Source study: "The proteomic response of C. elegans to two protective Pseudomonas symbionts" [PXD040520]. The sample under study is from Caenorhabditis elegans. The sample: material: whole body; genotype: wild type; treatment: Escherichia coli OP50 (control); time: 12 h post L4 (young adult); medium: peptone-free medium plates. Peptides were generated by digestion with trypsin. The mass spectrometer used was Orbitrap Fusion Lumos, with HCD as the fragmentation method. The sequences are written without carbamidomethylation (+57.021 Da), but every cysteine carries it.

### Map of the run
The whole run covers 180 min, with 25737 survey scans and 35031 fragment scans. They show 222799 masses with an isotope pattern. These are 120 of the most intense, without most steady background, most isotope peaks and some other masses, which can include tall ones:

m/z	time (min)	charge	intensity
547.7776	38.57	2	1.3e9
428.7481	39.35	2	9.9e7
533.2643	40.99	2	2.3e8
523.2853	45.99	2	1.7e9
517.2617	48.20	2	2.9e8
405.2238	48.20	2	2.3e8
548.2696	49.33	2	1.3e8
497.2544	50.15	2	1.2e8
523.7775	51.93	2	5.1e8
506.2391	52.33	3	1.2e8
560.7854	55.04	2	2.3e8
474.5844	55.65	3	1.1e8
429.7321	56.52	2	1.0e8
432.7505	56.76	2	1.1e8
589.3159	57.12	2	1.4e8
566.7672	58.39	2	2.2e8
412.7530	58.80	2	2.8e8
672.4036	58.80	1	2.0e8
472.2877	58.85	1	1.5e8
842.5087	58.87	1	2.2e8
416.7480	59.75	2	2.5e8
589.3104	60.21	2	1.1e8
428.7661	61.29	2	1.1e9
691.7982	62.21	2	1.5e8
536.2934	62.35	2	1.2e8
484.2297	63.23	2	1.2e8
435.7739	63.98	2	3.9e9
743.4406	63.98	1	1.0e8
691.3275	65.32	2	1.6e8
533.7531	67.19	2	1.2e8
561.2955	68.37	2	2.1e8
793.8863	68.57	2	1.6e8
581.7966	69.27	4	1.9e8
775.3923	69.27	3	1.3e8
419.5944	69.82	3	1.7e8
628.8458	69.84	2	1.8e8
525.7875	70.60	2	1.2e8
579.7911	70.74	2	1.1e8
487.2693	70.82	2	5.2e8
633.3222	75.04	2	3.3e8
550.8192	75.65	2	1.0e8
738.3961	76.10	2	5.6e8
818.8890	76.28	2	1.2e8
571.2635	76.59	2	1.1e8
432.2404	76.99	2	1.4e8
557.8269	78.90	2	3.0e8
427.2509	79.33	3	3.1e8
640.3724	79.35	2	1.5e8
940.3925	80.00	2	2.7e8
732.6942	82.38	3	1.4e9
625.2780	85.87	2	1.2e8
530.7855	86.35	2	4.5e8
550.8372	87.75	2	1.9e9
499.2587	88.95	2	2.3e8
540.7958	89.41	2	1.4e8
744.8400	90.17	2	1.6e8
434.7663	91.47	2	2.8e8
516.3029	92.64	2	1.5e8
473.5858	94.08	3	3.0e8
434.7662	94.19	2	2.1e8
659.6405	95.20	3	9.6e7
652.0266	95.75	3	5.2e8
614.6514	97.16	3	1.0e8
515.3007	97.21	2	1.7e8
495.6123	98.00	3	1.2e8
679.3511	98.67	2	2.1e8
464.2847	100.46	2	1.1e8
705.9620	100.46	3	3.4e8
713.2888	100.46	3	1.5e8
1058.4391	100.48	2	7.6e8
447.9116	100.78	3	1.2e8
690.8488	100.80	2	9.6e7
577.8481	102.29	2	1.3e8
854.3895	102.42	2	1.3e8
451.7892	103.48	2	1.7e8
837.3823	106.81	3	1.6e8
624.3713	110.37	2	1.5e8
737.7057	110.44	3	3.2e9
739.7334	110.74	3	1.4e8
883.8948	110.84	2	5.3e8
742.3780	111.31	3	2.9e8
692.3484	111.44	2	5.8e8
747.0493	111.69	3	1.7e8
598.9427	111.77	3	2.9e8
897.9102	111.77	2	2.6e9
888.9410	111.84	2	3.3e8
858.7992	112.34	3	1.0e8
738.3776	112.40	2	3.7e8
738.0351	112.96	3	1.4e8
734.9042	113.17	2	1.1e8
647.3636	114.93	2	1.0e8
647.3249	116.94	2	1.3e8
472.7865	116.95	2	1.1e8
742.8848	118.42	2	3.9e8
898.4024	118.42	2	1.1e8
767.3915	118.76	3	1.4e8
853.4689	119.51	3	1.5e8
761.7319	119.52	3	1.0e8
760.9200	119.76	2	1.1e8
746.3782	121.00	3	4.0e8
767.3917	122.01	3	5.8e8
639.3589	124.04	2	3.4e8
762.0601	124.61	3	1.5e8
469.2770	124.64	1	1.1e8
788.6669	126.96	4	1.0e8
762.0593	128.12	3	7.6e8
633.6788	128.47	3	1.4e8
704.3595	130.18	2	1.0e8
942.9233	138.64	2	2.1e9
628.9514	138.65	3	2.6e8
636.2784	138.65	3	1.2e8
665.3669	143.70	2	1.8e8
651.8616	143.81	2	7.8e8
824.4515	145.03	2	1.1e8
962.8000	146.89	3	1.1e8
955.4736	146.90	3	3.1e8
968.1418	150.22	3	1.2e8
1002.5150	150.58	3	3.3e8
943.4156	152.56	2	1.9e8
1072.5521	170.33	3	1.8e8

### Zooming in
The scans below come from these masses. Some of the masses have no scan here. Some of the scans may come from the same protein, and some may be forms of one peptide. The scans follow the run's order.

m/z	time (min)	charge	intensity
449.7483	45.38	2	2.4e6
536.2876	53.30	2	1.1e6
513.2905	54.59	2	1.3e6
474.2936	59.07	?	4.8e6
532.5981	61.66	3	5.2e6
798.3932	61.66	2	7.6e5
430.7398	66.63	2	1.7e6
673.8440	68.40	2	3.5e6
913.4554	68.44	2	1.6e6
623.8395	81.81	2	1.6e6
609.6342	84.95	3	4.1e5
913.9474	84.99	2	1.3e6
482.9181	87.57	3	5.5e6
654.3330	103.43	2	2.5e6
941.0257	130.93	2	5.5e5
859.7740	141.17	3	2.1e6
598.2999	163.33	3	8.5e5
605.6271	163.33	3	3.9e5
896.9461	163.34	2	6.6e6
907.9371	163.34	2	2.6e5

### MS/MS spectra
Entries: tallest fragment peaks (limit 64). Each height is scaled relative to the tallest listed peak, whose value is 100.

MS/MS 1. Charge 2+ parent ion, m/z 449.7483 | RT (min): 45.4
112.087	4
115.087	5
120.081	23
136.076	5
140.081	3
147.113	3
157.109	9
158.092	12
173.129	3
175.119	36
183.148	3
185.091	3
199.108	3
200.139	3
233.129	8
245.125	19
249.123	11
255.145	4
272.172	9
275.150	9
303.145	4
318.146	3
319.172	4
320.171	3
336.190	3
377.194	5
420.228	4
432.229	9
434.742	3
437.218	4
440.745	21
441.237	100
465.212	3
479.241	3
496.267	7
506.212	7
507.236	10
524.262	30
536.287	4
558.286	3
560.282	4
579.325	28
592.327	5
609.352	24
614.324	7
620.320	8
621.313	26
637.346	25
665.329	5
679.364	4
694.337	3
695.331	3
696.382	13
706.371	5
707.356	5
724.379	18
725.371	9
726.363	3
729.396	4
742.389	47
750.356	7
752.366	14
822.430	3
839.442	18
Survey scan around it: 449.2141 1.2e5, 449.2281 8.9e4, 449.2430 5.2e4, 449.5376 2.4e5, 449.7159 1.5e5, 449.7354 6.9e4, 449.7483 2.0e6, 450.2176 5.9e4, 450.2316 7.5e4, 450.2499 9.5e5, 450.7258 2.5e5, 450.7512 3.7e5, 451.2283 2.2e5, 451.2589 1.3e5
Ranked matches:
  RYGFISR	very high, 99%
Marked peaks: 441.24: precursor-NH3²⁺ | 742.39: y6 | 175.12: y1 | 524.26: b4 | 579.33: y5 | 637.35: b5 | 609.35: a5 | 120.08: immonium F | 440.75: precursor-H2O²⁺ | 245.13: y2-NH3 | 724.38: b6 | 696.38: a6 | 158.09: y1-NH3 | 507.24: b4-NH3 | 157.11: y1-H2O | 620.32: b5-NH3 | 496.27: a4 | 377.19: b3 | 707.36: b6-NH3 | 706.37: b6-H2O | 136.08: immonium Y | 303.15: b2-NH3 | 112.09: immonium R-NH3 | 320.17: b2

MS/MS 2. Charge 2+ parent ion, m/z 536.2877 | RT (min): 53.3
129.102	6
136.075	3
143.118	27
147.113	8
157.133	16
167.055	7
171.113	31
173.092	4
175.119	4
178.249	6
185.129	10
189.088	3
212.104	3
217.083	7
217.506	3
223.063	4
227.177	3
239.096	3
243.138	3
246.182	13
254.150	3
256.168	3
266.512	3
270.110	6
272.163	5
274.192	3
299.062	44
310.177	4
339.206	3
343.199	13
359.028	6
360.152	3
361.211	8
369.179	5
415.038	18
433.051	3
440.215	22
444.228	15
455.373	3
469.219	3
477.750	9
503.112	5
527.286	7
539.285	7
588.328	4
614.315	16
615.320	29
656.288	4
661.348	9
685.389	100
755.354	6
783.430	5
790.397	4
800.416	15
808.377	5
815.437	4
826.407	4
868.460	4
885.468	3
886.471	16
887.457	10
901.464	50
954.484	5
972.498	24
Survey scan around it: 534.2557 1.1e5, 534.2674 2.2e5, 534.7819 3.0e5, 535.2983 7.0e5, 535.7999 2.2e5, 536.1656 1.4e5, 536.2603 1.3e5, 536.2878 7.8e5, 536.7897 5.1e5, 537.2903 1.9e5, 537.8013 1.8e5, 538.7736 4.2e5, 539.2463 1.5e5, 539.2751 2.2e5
Ranked matches:
  VATDPNLDVK	very high, 99%
Marked peaks: 685.39: y6 | 901.46: y8 | 171.11: b2 | 143.12: a2 | 972.50: y9 | 440.22: internal DPNL | 800.42: y7 | 343.20: y6²⁺ | 246.18: y2 | 477.75: y9-H2O²⁺ | 361.21: y3 | 147.11: y1 | 527.29: precursor-H2O²⁺ | 217.08: internal TD | 539.29: internal PNLDV | 129.10: y1-H2O | 954.48: y9-H2O | 369.18: b4-H2O | 808.38: b8-H2O | 272.16: b3 | 826.41: b8 | 173.09: internal AT | 588.33: y5 | 254.15: b3-H2O | 189.09: internal TD-CO | 212.10: internal PN

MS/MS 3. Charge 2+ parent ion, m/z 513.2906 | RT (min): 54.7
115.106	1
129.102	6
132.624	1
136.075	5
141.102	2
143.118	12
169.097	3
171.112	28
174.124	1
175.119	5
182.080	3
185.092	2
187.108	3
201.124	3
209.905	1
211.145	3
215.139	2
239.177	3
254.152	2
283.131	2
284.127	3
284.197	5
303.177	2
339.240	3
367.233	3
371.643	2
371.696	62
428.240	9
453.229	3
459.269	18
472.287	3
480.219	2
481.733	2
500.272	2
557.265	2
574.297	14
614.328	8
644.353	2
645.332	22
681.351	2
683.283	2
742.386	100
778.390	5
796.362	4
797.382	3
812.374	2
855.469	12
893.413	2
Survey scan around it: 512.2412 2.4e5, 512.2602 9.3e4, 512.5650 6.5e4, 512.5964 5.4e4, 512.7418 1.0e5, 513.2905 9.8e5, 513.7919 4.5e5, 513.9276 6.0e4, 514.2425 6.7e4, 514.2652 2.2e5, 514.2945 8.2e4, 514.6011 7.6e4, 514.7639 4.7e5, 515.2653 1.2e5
Ranked matches:
  AVLPADGVQR	very high, 99%
Marked peaks: 742.39: y7 | 371.70: y7²⁺ | 171.11: b2 | 645.33: y6 | 459.27: y4 | 574.30: y5 | 855.47: y8 | 143.12: a2 | 428.24: y8²⁺ | 175.12: y1 | 284.20: b3 | 211.15: internal LP | 284.13: internal PAD | 169.10: internal PA | 557.27: y5-NH3 | 141.10: internal PA-CO | 303.18: y2

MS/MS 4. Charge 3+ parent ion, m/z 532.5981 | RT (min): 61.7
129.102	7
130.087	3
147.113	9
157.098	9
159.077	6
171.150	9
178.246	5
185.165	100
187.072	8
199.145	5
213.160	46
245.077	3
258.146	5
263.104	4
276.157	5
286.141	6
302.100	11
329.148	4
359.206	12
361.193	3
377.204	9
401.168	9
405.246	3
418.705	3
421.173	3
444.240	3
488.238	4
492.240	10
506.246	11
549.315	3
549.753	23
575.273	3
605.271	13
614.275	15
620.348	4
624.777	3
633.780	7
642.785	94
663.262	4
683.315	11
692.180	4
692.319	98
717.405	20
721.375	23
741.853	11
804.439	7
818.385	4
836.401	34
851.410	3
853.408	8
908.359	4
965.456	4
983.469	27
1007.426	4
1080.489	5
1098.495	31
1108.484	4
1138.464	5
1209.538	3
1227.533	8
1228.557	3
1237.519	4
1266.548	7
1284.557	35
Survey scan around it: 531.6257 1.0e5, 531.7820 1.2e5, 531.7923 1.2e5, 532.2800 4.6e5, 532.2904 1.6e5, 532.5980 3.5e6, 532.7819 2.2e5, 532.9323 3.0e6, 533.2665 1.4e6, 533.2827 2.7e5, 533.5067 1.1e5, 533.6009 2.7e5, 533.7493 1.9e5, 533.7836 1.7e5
Ranked matches:
  IVVGEDFDSKETEK	very high, 99%
Marked peaks: 185.17: a2 | 692.32: y12²⁺ | 642.79: y11²⁺ | 213.16: b2 | 1284.56: y11 | 836.40: y7 | 1098.50: y9 | 983.47: y8 | 721.38: y6 | 549.75: y9²⁺ | 614.28: y10²⁺ | 605.27: y10-H2O²⁺ | 741.85: y13²⁺ | 302.10: internal GED | 683.32: y12-H2O²⁺ | 506.25: y4 | 492.24: y8²⁺ | 401.17: internal VGED | 171.15: internal VV-CO | 147.11: y1 | 157.10: internal VG | 377.20: y3 | 187.07: internal GE | 1227.53: y10 | 1266.55: y11-H2O | 129.10: y1-H2O | 633.78: y11-H2O²⁺ | 286.14: internal VGE | 159.08: internal GE-CO | 258.15: y2-H2O | 1080.49: y9-H2O | 276.16: y2 | 199.15: internal VV | 488.24: y4-H2O | 818.39: y7-H2O | 965.46: y8-H2O | 263.10: internal DF | 1209.54: y10-H2O | 418.71: y7²⁺ | 130.09: y1-NH3 | 245.08: internal ED | 361.19: y6²⁺

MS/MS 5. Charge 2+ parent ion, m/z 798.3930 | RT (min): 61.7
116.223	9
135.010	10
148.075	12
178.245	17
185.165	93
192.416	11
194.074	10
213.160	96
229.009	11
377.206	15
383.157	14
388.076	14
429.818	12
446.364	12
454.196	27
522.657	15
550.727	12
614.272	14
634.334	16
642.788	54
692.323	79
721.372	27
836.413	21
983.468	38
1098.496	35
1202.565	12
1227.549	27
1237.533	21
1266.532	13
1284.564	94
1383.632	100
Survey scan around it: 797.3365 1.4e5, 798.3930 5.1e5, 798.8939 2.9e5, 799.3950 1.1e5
The same neutral mass as scan 4, in a different charge state and at about the same time. Recurring here: that scan's y7, y8, y9, y10, y10²⁺, y11, y11²⁺ and y12²⁺.
Ranked matches:
  IVVGEDFDSKETEK	very high, 99%
Marked peaks: 1383.63: y12 | 213.16: b2 | 1284.56: y11 | 185.17: a2 | 692.32: y12²⁺ | 642.79: y11²⁺ | 983.47: y8 | 1098.50: y9 | 721.37: y6 | 1227.55: y10 | 836.41: y7 | 634.33: y5 | 377.21: y3 | 614.27: y10²⁺ | 1266.53: y11-H2O | 1202.57: b11-NH3

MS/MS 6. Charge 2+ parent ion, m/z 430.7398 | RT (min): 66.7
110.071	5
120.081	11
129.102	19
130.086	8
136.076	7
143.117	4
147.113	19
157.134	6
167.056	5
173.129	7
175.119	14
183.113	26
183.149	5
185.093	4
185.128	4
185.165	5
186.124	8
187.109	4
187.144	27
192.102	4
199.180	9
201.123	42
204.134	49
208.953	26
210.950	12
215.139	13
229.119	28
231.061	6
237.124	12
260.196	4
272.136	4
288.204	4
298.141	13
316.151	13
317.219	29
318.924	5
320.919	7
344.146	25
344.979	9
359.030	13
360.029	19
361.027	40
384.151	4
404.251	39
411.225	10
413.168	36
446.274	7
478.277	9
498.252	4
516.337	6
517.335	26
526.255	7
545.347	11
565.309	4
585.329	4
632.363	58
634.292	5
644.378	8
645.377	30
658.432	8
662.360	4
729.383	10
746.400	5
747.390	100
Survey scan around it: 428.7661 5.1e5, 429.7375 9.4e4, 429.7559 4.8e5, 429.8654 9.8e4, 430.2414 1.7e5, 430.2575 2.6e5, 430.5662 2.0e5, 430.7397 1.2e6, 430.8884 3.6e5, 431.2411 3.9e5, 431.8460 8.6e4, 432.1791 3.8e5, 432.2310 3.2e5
Ranked matches:
  LDDLSIGK	very high, 99%
Marked peaks: 747.39: y7 | 632.36: y6 | 204.13: y2 | 201.12: a2 | 404.25: y4 | 317.22: y3 | 229.12: b2 | 517.34: y5 | 344.15: b3 | 129.10: y1-H2O | 147.11: y1 | 316.15: a3 | 729.38: y7-H2O | 186.12: y2-H2O | 130.09: y1-NH3 | 526.26: b5-H2O | 231.06: internal DD | 187.11: y2-NH3

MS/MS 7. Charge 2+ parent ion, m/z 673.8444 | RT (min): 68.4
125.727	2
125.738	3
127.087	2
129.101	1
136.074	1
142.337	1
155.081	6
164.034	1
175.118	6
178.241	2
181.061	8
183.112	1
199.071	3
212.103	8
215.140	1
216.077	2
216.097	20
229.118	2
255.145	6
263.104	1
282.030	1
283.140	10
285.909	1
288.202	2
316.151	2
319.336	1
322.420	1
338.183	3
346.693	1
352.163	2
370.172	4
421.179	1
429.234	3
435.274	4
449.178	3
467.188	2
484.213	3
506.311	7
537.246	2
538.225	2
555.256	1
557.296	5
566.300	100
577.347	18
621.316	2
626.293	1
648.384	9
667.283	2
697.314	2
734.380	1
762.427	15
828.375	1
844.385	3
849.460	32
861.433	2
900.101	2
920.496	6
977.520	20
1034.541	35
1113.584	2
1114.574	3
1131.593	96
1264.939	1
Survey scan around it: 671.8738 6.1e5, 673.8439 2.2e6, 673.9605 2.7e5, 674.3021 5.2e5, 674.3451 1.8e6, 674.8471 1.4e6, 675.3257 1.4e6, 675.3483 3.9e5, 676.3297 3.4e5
Ranked matches:
  SQPGGASNAAAFIR	very high, 99%
Marked peaks: 566.30: y12²⁺ | 1131.59: y12 | 1034.54: y11 | 849.46: y8 | 216.10: b2 | 977.52: y10 | 577.35: y5 | 762.43: y7 | 283.14: internal QPG | 648.38: y6 | 212.10: internal PGG | 506.31: y4 | 920.50: y9 | 175.12: y1 | 155.08: internal PG | 557.30: y12-H2O²⁺ | 435.27: y3 | 370.17: b4 | 1114.57: y12-NH3 | 484.21: internal PGGASN | 199.07: b2-NH3 | 352.16: b4-H2O | 288.20: y2 | 127.09: internal PG-CO | 1113.58: y12-H2O

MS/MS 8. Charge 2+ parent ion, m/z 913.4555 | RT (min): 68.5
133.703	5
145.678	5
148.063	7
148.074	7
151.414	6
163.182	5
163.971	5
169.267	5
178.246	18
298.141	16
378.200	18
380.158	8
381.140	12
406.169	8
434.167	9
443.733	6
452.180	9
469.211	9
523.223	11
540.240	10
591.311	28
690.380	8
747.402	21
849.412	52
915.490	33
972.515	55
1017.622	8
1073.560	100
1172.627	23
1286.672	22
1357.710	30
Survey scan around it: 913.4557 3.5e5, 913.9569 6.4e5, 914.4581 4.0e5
Ranked matches:
  NGPEAANVTGPAGVNVSGSK	very high, 99%
Marked peaks: 1073.56: y12 | 972.52: y11 | 915.49: y10 | 1357.71: y15 | 591.31: y6 | 1172.63: y13 | 1286.67: y14 | 747.40: y8 | 378.20: y4 | 298.14: internal PEA | 381.14: b4-NH3 | 540.24: b6 | 452.18: b5-NH3 | 690.38: y7 | 380.16: b4-H2O

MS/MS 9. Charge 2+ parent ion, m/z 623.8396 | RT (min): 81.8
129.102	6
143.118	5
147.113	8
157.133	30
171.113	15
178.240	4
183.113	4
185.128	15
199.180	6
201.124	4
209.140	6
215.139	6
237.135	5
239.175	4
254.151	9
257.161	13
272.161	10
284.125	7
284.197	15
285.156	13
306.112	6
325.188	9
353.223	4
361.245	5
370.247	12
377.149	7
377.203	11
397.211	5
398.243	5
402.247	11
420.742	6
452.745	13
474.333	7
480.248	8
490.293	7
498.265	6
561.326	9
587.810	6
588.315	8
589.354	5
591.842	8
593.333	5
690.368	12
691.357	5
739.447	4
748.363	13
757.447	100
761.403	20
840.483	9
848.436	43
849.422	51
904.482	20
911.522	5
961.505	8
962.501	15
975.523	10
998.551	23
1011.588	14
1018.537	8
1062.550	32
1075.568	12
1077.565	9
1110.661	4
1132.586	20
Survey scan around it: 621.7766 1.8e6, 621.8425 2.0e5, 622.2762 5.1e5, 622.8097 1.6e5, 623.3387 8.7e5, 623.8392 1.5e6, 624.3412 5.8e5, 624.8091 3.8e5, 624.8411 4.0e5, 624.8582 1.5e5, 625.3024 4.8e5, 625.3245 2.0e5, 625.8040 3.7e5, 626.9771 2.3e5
Ranked matches:
  AISAM[+15.9949]PADLTIK	very high, 99%
Marked peaks: 757.45: y7 | 1062.55: y10 | 157.13: a2 | 998.55: y10-CH4SO | 904.48: y8 | 185.13: b2 | 452.75: y8²⁺ | 975.52: y9 | 272.16: b3 | 325.19: b4-H2O | 840.48: y8-CH4SO | 254.15: b3-H2O | 147.11: y1 | 588.32: y11²⁺ | 591.84: precursor-CH4SO²⁺ | 474.33: y4 | 284.13: internal PAD | 129.10: y1-H2O | 306.11: internal SAM[+15.9949] | 420.74: y8-CH4SO²⁺ | 397.21: internal PADL | 361.25: y3 | 911.52: y9-CH4SO | 589.35: y5

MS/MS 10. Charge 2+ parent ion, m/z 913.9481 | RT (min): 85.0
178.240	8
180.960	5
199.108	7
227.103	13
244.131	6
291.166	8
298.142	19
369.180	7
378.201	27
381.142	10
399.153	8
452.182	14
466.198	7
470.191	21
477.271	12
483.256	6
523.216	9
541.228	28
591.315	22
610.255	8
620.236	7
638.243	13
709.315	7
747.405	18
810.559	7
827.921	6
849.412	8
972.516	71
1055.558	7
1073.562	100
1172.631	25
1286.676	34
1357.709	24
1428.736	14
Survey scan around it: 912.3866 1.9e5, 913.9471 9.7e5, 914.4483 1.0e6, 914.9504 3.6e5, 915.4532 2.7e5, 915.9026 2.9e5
Relative to scan 8, the neutral mass is about 0.99 Da heavier. Shared peaks include scan 8's y4, y6, y8, y11, y12, y13, y14 and y15. Moved by the same mass: scan 8's b6 to 541.23.
Ranked matches:
  N[+0.9840]GPEAANVTGPAGVNVSGSK	very high, 98%
Marked peaks: 1073.56: y12 | 972.52: y11 | 1286.68: y14 | 541.23: b6 | 378.20: y4 | 1172.63: y13 | 1357.71: y15 | 591.32: y6 | 470.19: b5 | 298.14: internal PEA | 747.41: y8 | 452.18: b5-H2O | 1428.74: y16 | 227.10: internal PE | 638.24: b7-NH3 | 477.27: y5 | 381.14: b4-H2O | 523.22: b6-H2O | 291.17: y3 | 399.15: b4 | 199.11: internal PE-CO | 1055.56: y12-H2O | 369.18: internal PEAA | 827.92: y18²⁺ | 244.13: internal VSG

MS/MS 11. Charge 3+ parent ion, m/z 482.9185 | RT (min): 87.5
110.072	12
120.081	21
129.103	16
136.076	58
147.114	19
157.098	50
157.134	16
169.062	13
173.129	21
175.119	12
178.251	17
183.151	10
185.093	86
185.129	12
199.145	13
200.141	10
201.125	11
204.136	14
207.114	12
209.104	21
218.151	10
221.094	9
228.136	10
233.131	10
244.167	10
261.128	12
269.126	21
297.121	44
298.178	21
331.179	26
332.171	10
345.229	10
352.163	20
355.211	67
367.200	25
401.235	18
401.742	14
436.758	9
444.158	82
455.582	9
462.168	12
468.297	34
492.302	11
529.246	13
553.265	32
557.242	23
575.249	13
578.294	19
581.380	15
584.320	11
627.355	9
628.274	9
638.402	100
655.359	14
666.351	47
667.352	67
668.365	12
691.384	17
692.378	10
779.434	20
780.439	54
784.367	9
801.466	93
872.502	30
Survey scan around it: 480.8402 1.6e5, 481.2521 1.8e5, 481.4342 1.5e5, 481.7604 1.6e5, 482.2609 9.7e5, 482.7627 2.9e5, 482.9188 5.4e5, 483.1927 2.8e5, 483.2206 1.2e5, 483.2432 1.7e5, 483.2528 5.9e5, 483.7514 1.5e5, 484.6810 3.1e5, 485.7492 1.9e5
Ranked matches:
  EGGAM[+15.9949]LAYGLIHAK	very high, 99%
Marked peaks: 638.40: y6 | 801.47: y7 | 444.16: b5-H2O | 355.21: y3 | 136.08: immonium Y | 297.12: b4-H2O | 468.30: y4 | 872.50: y8 | 557.24: b6-H2O | 209.10: internal HA | 147.11: y1 | 401.24: y7²⁺ | 129.10: y1-H2O | 157.13: internal LA-CO | 581.38: y5 | 575.25: b6 | 169.06: b2-H2O | 110.07: immonium H | 261.13: internal M[+15.9949]L | 185.13: internal LA | 462.17: b5 | 201.13: y2-NH3 | 233.13: internal M[+15.9949]L-CO | 200.14: y2-H2O | 218.15: y2 | 628.27: b7-H2O | 436.76: y8²⁺ | 221.09: internal YG

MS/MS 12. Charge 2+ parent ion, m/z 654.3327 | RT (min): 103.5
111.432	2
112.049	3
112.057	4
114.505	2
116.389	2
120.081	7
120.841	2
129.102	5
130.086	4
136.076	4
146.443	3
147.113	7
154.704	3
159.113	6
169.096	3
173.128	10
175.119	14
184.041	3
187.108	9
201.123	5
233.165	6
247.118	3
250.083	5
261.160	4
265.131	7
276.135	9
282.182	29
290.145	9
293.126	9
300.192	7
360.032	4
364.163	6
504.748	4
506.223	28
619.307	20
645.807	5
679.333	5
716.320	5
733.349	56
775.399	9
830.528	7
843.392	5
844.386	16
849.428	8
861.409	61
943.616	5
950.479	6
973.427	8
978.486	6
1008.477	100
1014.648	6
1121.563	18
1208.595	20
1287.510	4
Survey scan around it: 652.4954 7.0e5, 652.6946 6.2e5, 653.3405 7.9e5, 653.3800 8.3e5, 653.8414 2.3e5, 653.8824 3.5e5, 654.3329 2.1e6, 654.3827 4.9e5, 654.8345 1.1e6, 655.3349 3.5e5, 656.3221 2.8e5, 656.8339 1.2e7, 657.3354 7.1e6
Ranked matches:
  VSIFQNLSEDR	very high, 99%
Marked peaks: 1008.48: y8 | 861.41: y7 | 733.35: y6 | 282.18: b3-H2O | 506.22: y4 | 619.31: y5 | 1208.60: y10 | 1121.56: y9 | 844.39: y7-NH3 | 175.12: y1 | 173.13: internal SI-CO | 187.11: b2 | 276.14: internal FQ | 290.15: y2 | 120.08: immonium F | 300.19: b3 | 233.17: internal IF-CO | 159.11: a2 | 201.12: internal SI | 843.39: y7-H2O | 716.32: y6-NH3 | 261.16: internal IF | 169.10: b2-H2O

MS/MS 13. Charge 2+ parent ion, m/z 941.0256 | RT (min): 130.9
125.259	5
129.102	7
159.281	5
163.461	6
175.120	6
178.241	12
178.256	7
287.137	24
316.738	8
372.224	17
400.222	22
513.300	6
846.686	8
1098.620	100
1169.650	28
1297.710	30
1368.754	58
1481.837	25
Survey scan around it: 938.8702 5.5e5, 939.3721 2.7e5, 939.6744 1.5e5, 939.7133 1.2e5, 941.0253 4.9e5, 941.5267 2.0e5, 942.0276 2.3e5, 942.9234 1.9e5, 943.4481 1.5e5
Ranked matches:
  TANIIAQAPGVEVLTLDR	high, 90%
Marked peaks: 1098.62: y10 | 1368.75: y13 | 1297.71: y12 | 1169.65: y11 | 1481.84: y14 | 287.14: b3 | 400.22: b4 | 372.22: a4 | 513.30: b5 | 175.12: y1

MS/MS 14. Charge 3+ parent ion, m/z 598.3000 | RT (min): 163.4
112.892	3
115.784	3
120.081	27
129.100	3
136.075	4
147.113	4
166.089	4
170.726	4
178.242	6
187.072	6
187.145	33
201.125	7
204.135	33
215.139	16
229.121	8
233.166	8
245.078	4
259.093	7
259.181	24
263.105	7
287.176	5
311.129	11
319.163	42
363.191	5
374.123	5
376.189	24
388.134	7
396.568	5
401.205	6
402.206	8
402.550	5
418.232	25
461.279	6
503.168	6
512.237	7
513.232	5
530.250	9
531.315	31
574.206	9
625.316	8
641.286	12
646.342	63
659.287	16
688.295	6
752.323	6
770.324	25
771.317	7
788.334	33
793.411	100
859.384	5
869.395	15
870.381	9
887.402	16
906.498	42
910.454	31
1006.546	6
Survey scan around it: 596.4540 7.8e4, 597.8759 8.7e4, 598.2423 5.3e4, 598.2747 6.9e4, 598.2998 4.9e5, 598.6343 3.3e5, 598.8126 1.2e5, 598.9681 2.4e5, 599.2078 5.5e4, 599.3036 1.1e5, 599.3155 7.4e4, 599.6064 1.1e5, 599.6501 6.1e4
Ranked matches:
  TLADEEEVLFDLVDGK	very high, 99%
Marked peaks: 793.41: y7 | 646.34: y6 | 906.50: y8 | 319.16: y3 | 187.15: a2 | 788.33: b7 | 204.14: y2 | 531.32: y5 | 120.08: immonium F | 418.23: y4 | 770.32: b7-H2O | 376.19: internal LFD | 215.14: b2 | 659.29: b6 | 887.40: b8 | 869.40: b8-H2O | 641.29: b6-H2O | 530.25: b5 | 229.12: internal EV | 263.11: internal FD | 388.13: internal EEE | 259.09: internal EE | 201.13: internal EV-CO | 512.24: b5-H2O | 187.07: internal AD | 401.21: b4 | 374.12: internal DEE | 147.11: y1 | 245.08: internal DE

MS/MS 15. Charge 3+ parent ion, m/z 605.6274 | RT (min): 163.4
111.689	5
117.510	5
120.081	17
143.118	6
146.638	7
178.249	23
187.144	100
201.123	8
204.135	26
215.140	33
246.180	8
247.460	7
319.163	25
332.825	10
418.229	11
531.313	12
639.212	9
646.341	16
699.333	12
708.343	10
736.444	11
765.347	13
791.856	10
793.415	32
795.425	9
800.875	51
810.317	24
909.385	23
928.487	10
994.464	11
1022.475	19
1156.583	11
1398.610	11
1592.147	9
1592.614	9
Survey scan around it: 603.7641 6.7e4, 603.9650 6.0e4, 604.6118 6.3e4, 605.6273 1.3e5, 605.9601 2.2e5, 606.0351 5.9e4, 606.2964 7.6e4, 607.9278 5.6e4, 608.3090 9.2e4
Compared with scan 14, this peptide measures about 21.98 Da heavier. Recurring here: scan 14's b2, y2, y3, y4, y5, y6 and y7. Moved by the same mass: that scan's b7 to 810.32, b8 to 909.39.
Ranked matches:
  TLADEEEVLFDLVDGK, carrying a sodium ion in place of a proton (+21.982 Da) at an undetermined site	high, 90%
Marked peaks: 187.14: a2 | 800.88: y14²⁺ | 215.14: b2 | 793.42: y7 | 204.14: y2 | 319.16: y3 | 810.32: b7 | 909.39: b8 | 1022.48: b9 | 120.08: immonium F | 646.34: y6 | 765.35: y13²⁺ | 531.31: y5 | 699.33: y12-NH3²⁺ | 1156.58: y10 | 418.23: y4 | 791.86: y14-H2O²⁺

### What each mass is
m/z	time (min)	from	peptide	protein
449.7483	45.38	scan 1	RYGFISR	cey-3
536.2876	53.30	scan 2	VATDPNLDVK	rpn-2
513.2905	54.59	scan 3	AVLPADGVQR	egl-4
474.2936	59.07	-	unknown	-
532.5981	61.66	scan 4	IVVGEDFDSKETEK	cey-3
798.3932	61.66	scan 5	IVVGEDFDSKETEK	cey-3
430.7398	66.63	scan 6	LDDLSIGK	cey-3
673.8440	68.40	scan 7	SQPGGASNAAAFIR	rpn-2
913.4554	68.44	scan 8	NGPEAANVTGPAGVNVSGSK	cey-3
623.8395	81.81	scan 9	AISAM[+15.9949]PADLTIK	rpn-2
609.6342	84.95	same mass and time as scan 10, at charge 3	N[+0.9840]GPEAANVTGPAGVNVSGSK	cey-3
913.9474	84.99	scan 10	N[+0.9840]GPEAANVTGPAGVNVSGSK	cey-3
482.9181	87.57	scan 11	EGGAM[+15.9949]LAYGLIHAK	rpn-2
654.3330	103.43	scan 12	VSIFQNLSEDR	egl-4
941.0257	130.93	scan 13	TANIIAQAPGVEVLTLDR	egl-4
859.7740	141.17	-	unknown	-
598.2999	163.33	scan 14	TLADEEEVLFDLVDGK	cey-3
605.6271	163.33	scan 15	TLADEEEVLFDLVDGK and a sodium ion in place of a proton (+21.982 Da), position not fixed by the fragments	cey-3
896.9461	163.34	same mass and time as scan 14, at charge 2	TLADEEEVLFDLVDGK	cey-3
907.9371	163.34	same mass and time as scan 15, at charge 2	TLADEEEVLFDLVDGK + a sodium ion in place of a proton (+21.982 Da) (site open)	cey-3

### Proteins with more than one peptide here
- Scans 1, 4, 5, 6, 8, 10, 14 and 15: 5 peptides of CSD domain-containing protein (cey-3, P91398). These scans cover residues 20-27, 76-82, 108-143 and 160-173 of its 265 residues.
- Scans 2, 7, 9 and 11: 4 peptides of 26S proteasome non-ATPase regulatory subunit 1 (rpn-2, Q18115). These scans cover residues 10-23, 181-192, 416-429 and 585-594 of its 965 residues.
- Scans 3, 12 and 13: 3 peptides of cGMP-dependent protein kinase egl-4 (egl-4, O76360). These scans cover residues 150-159, 317-327 and 400-417 of its 780 residues.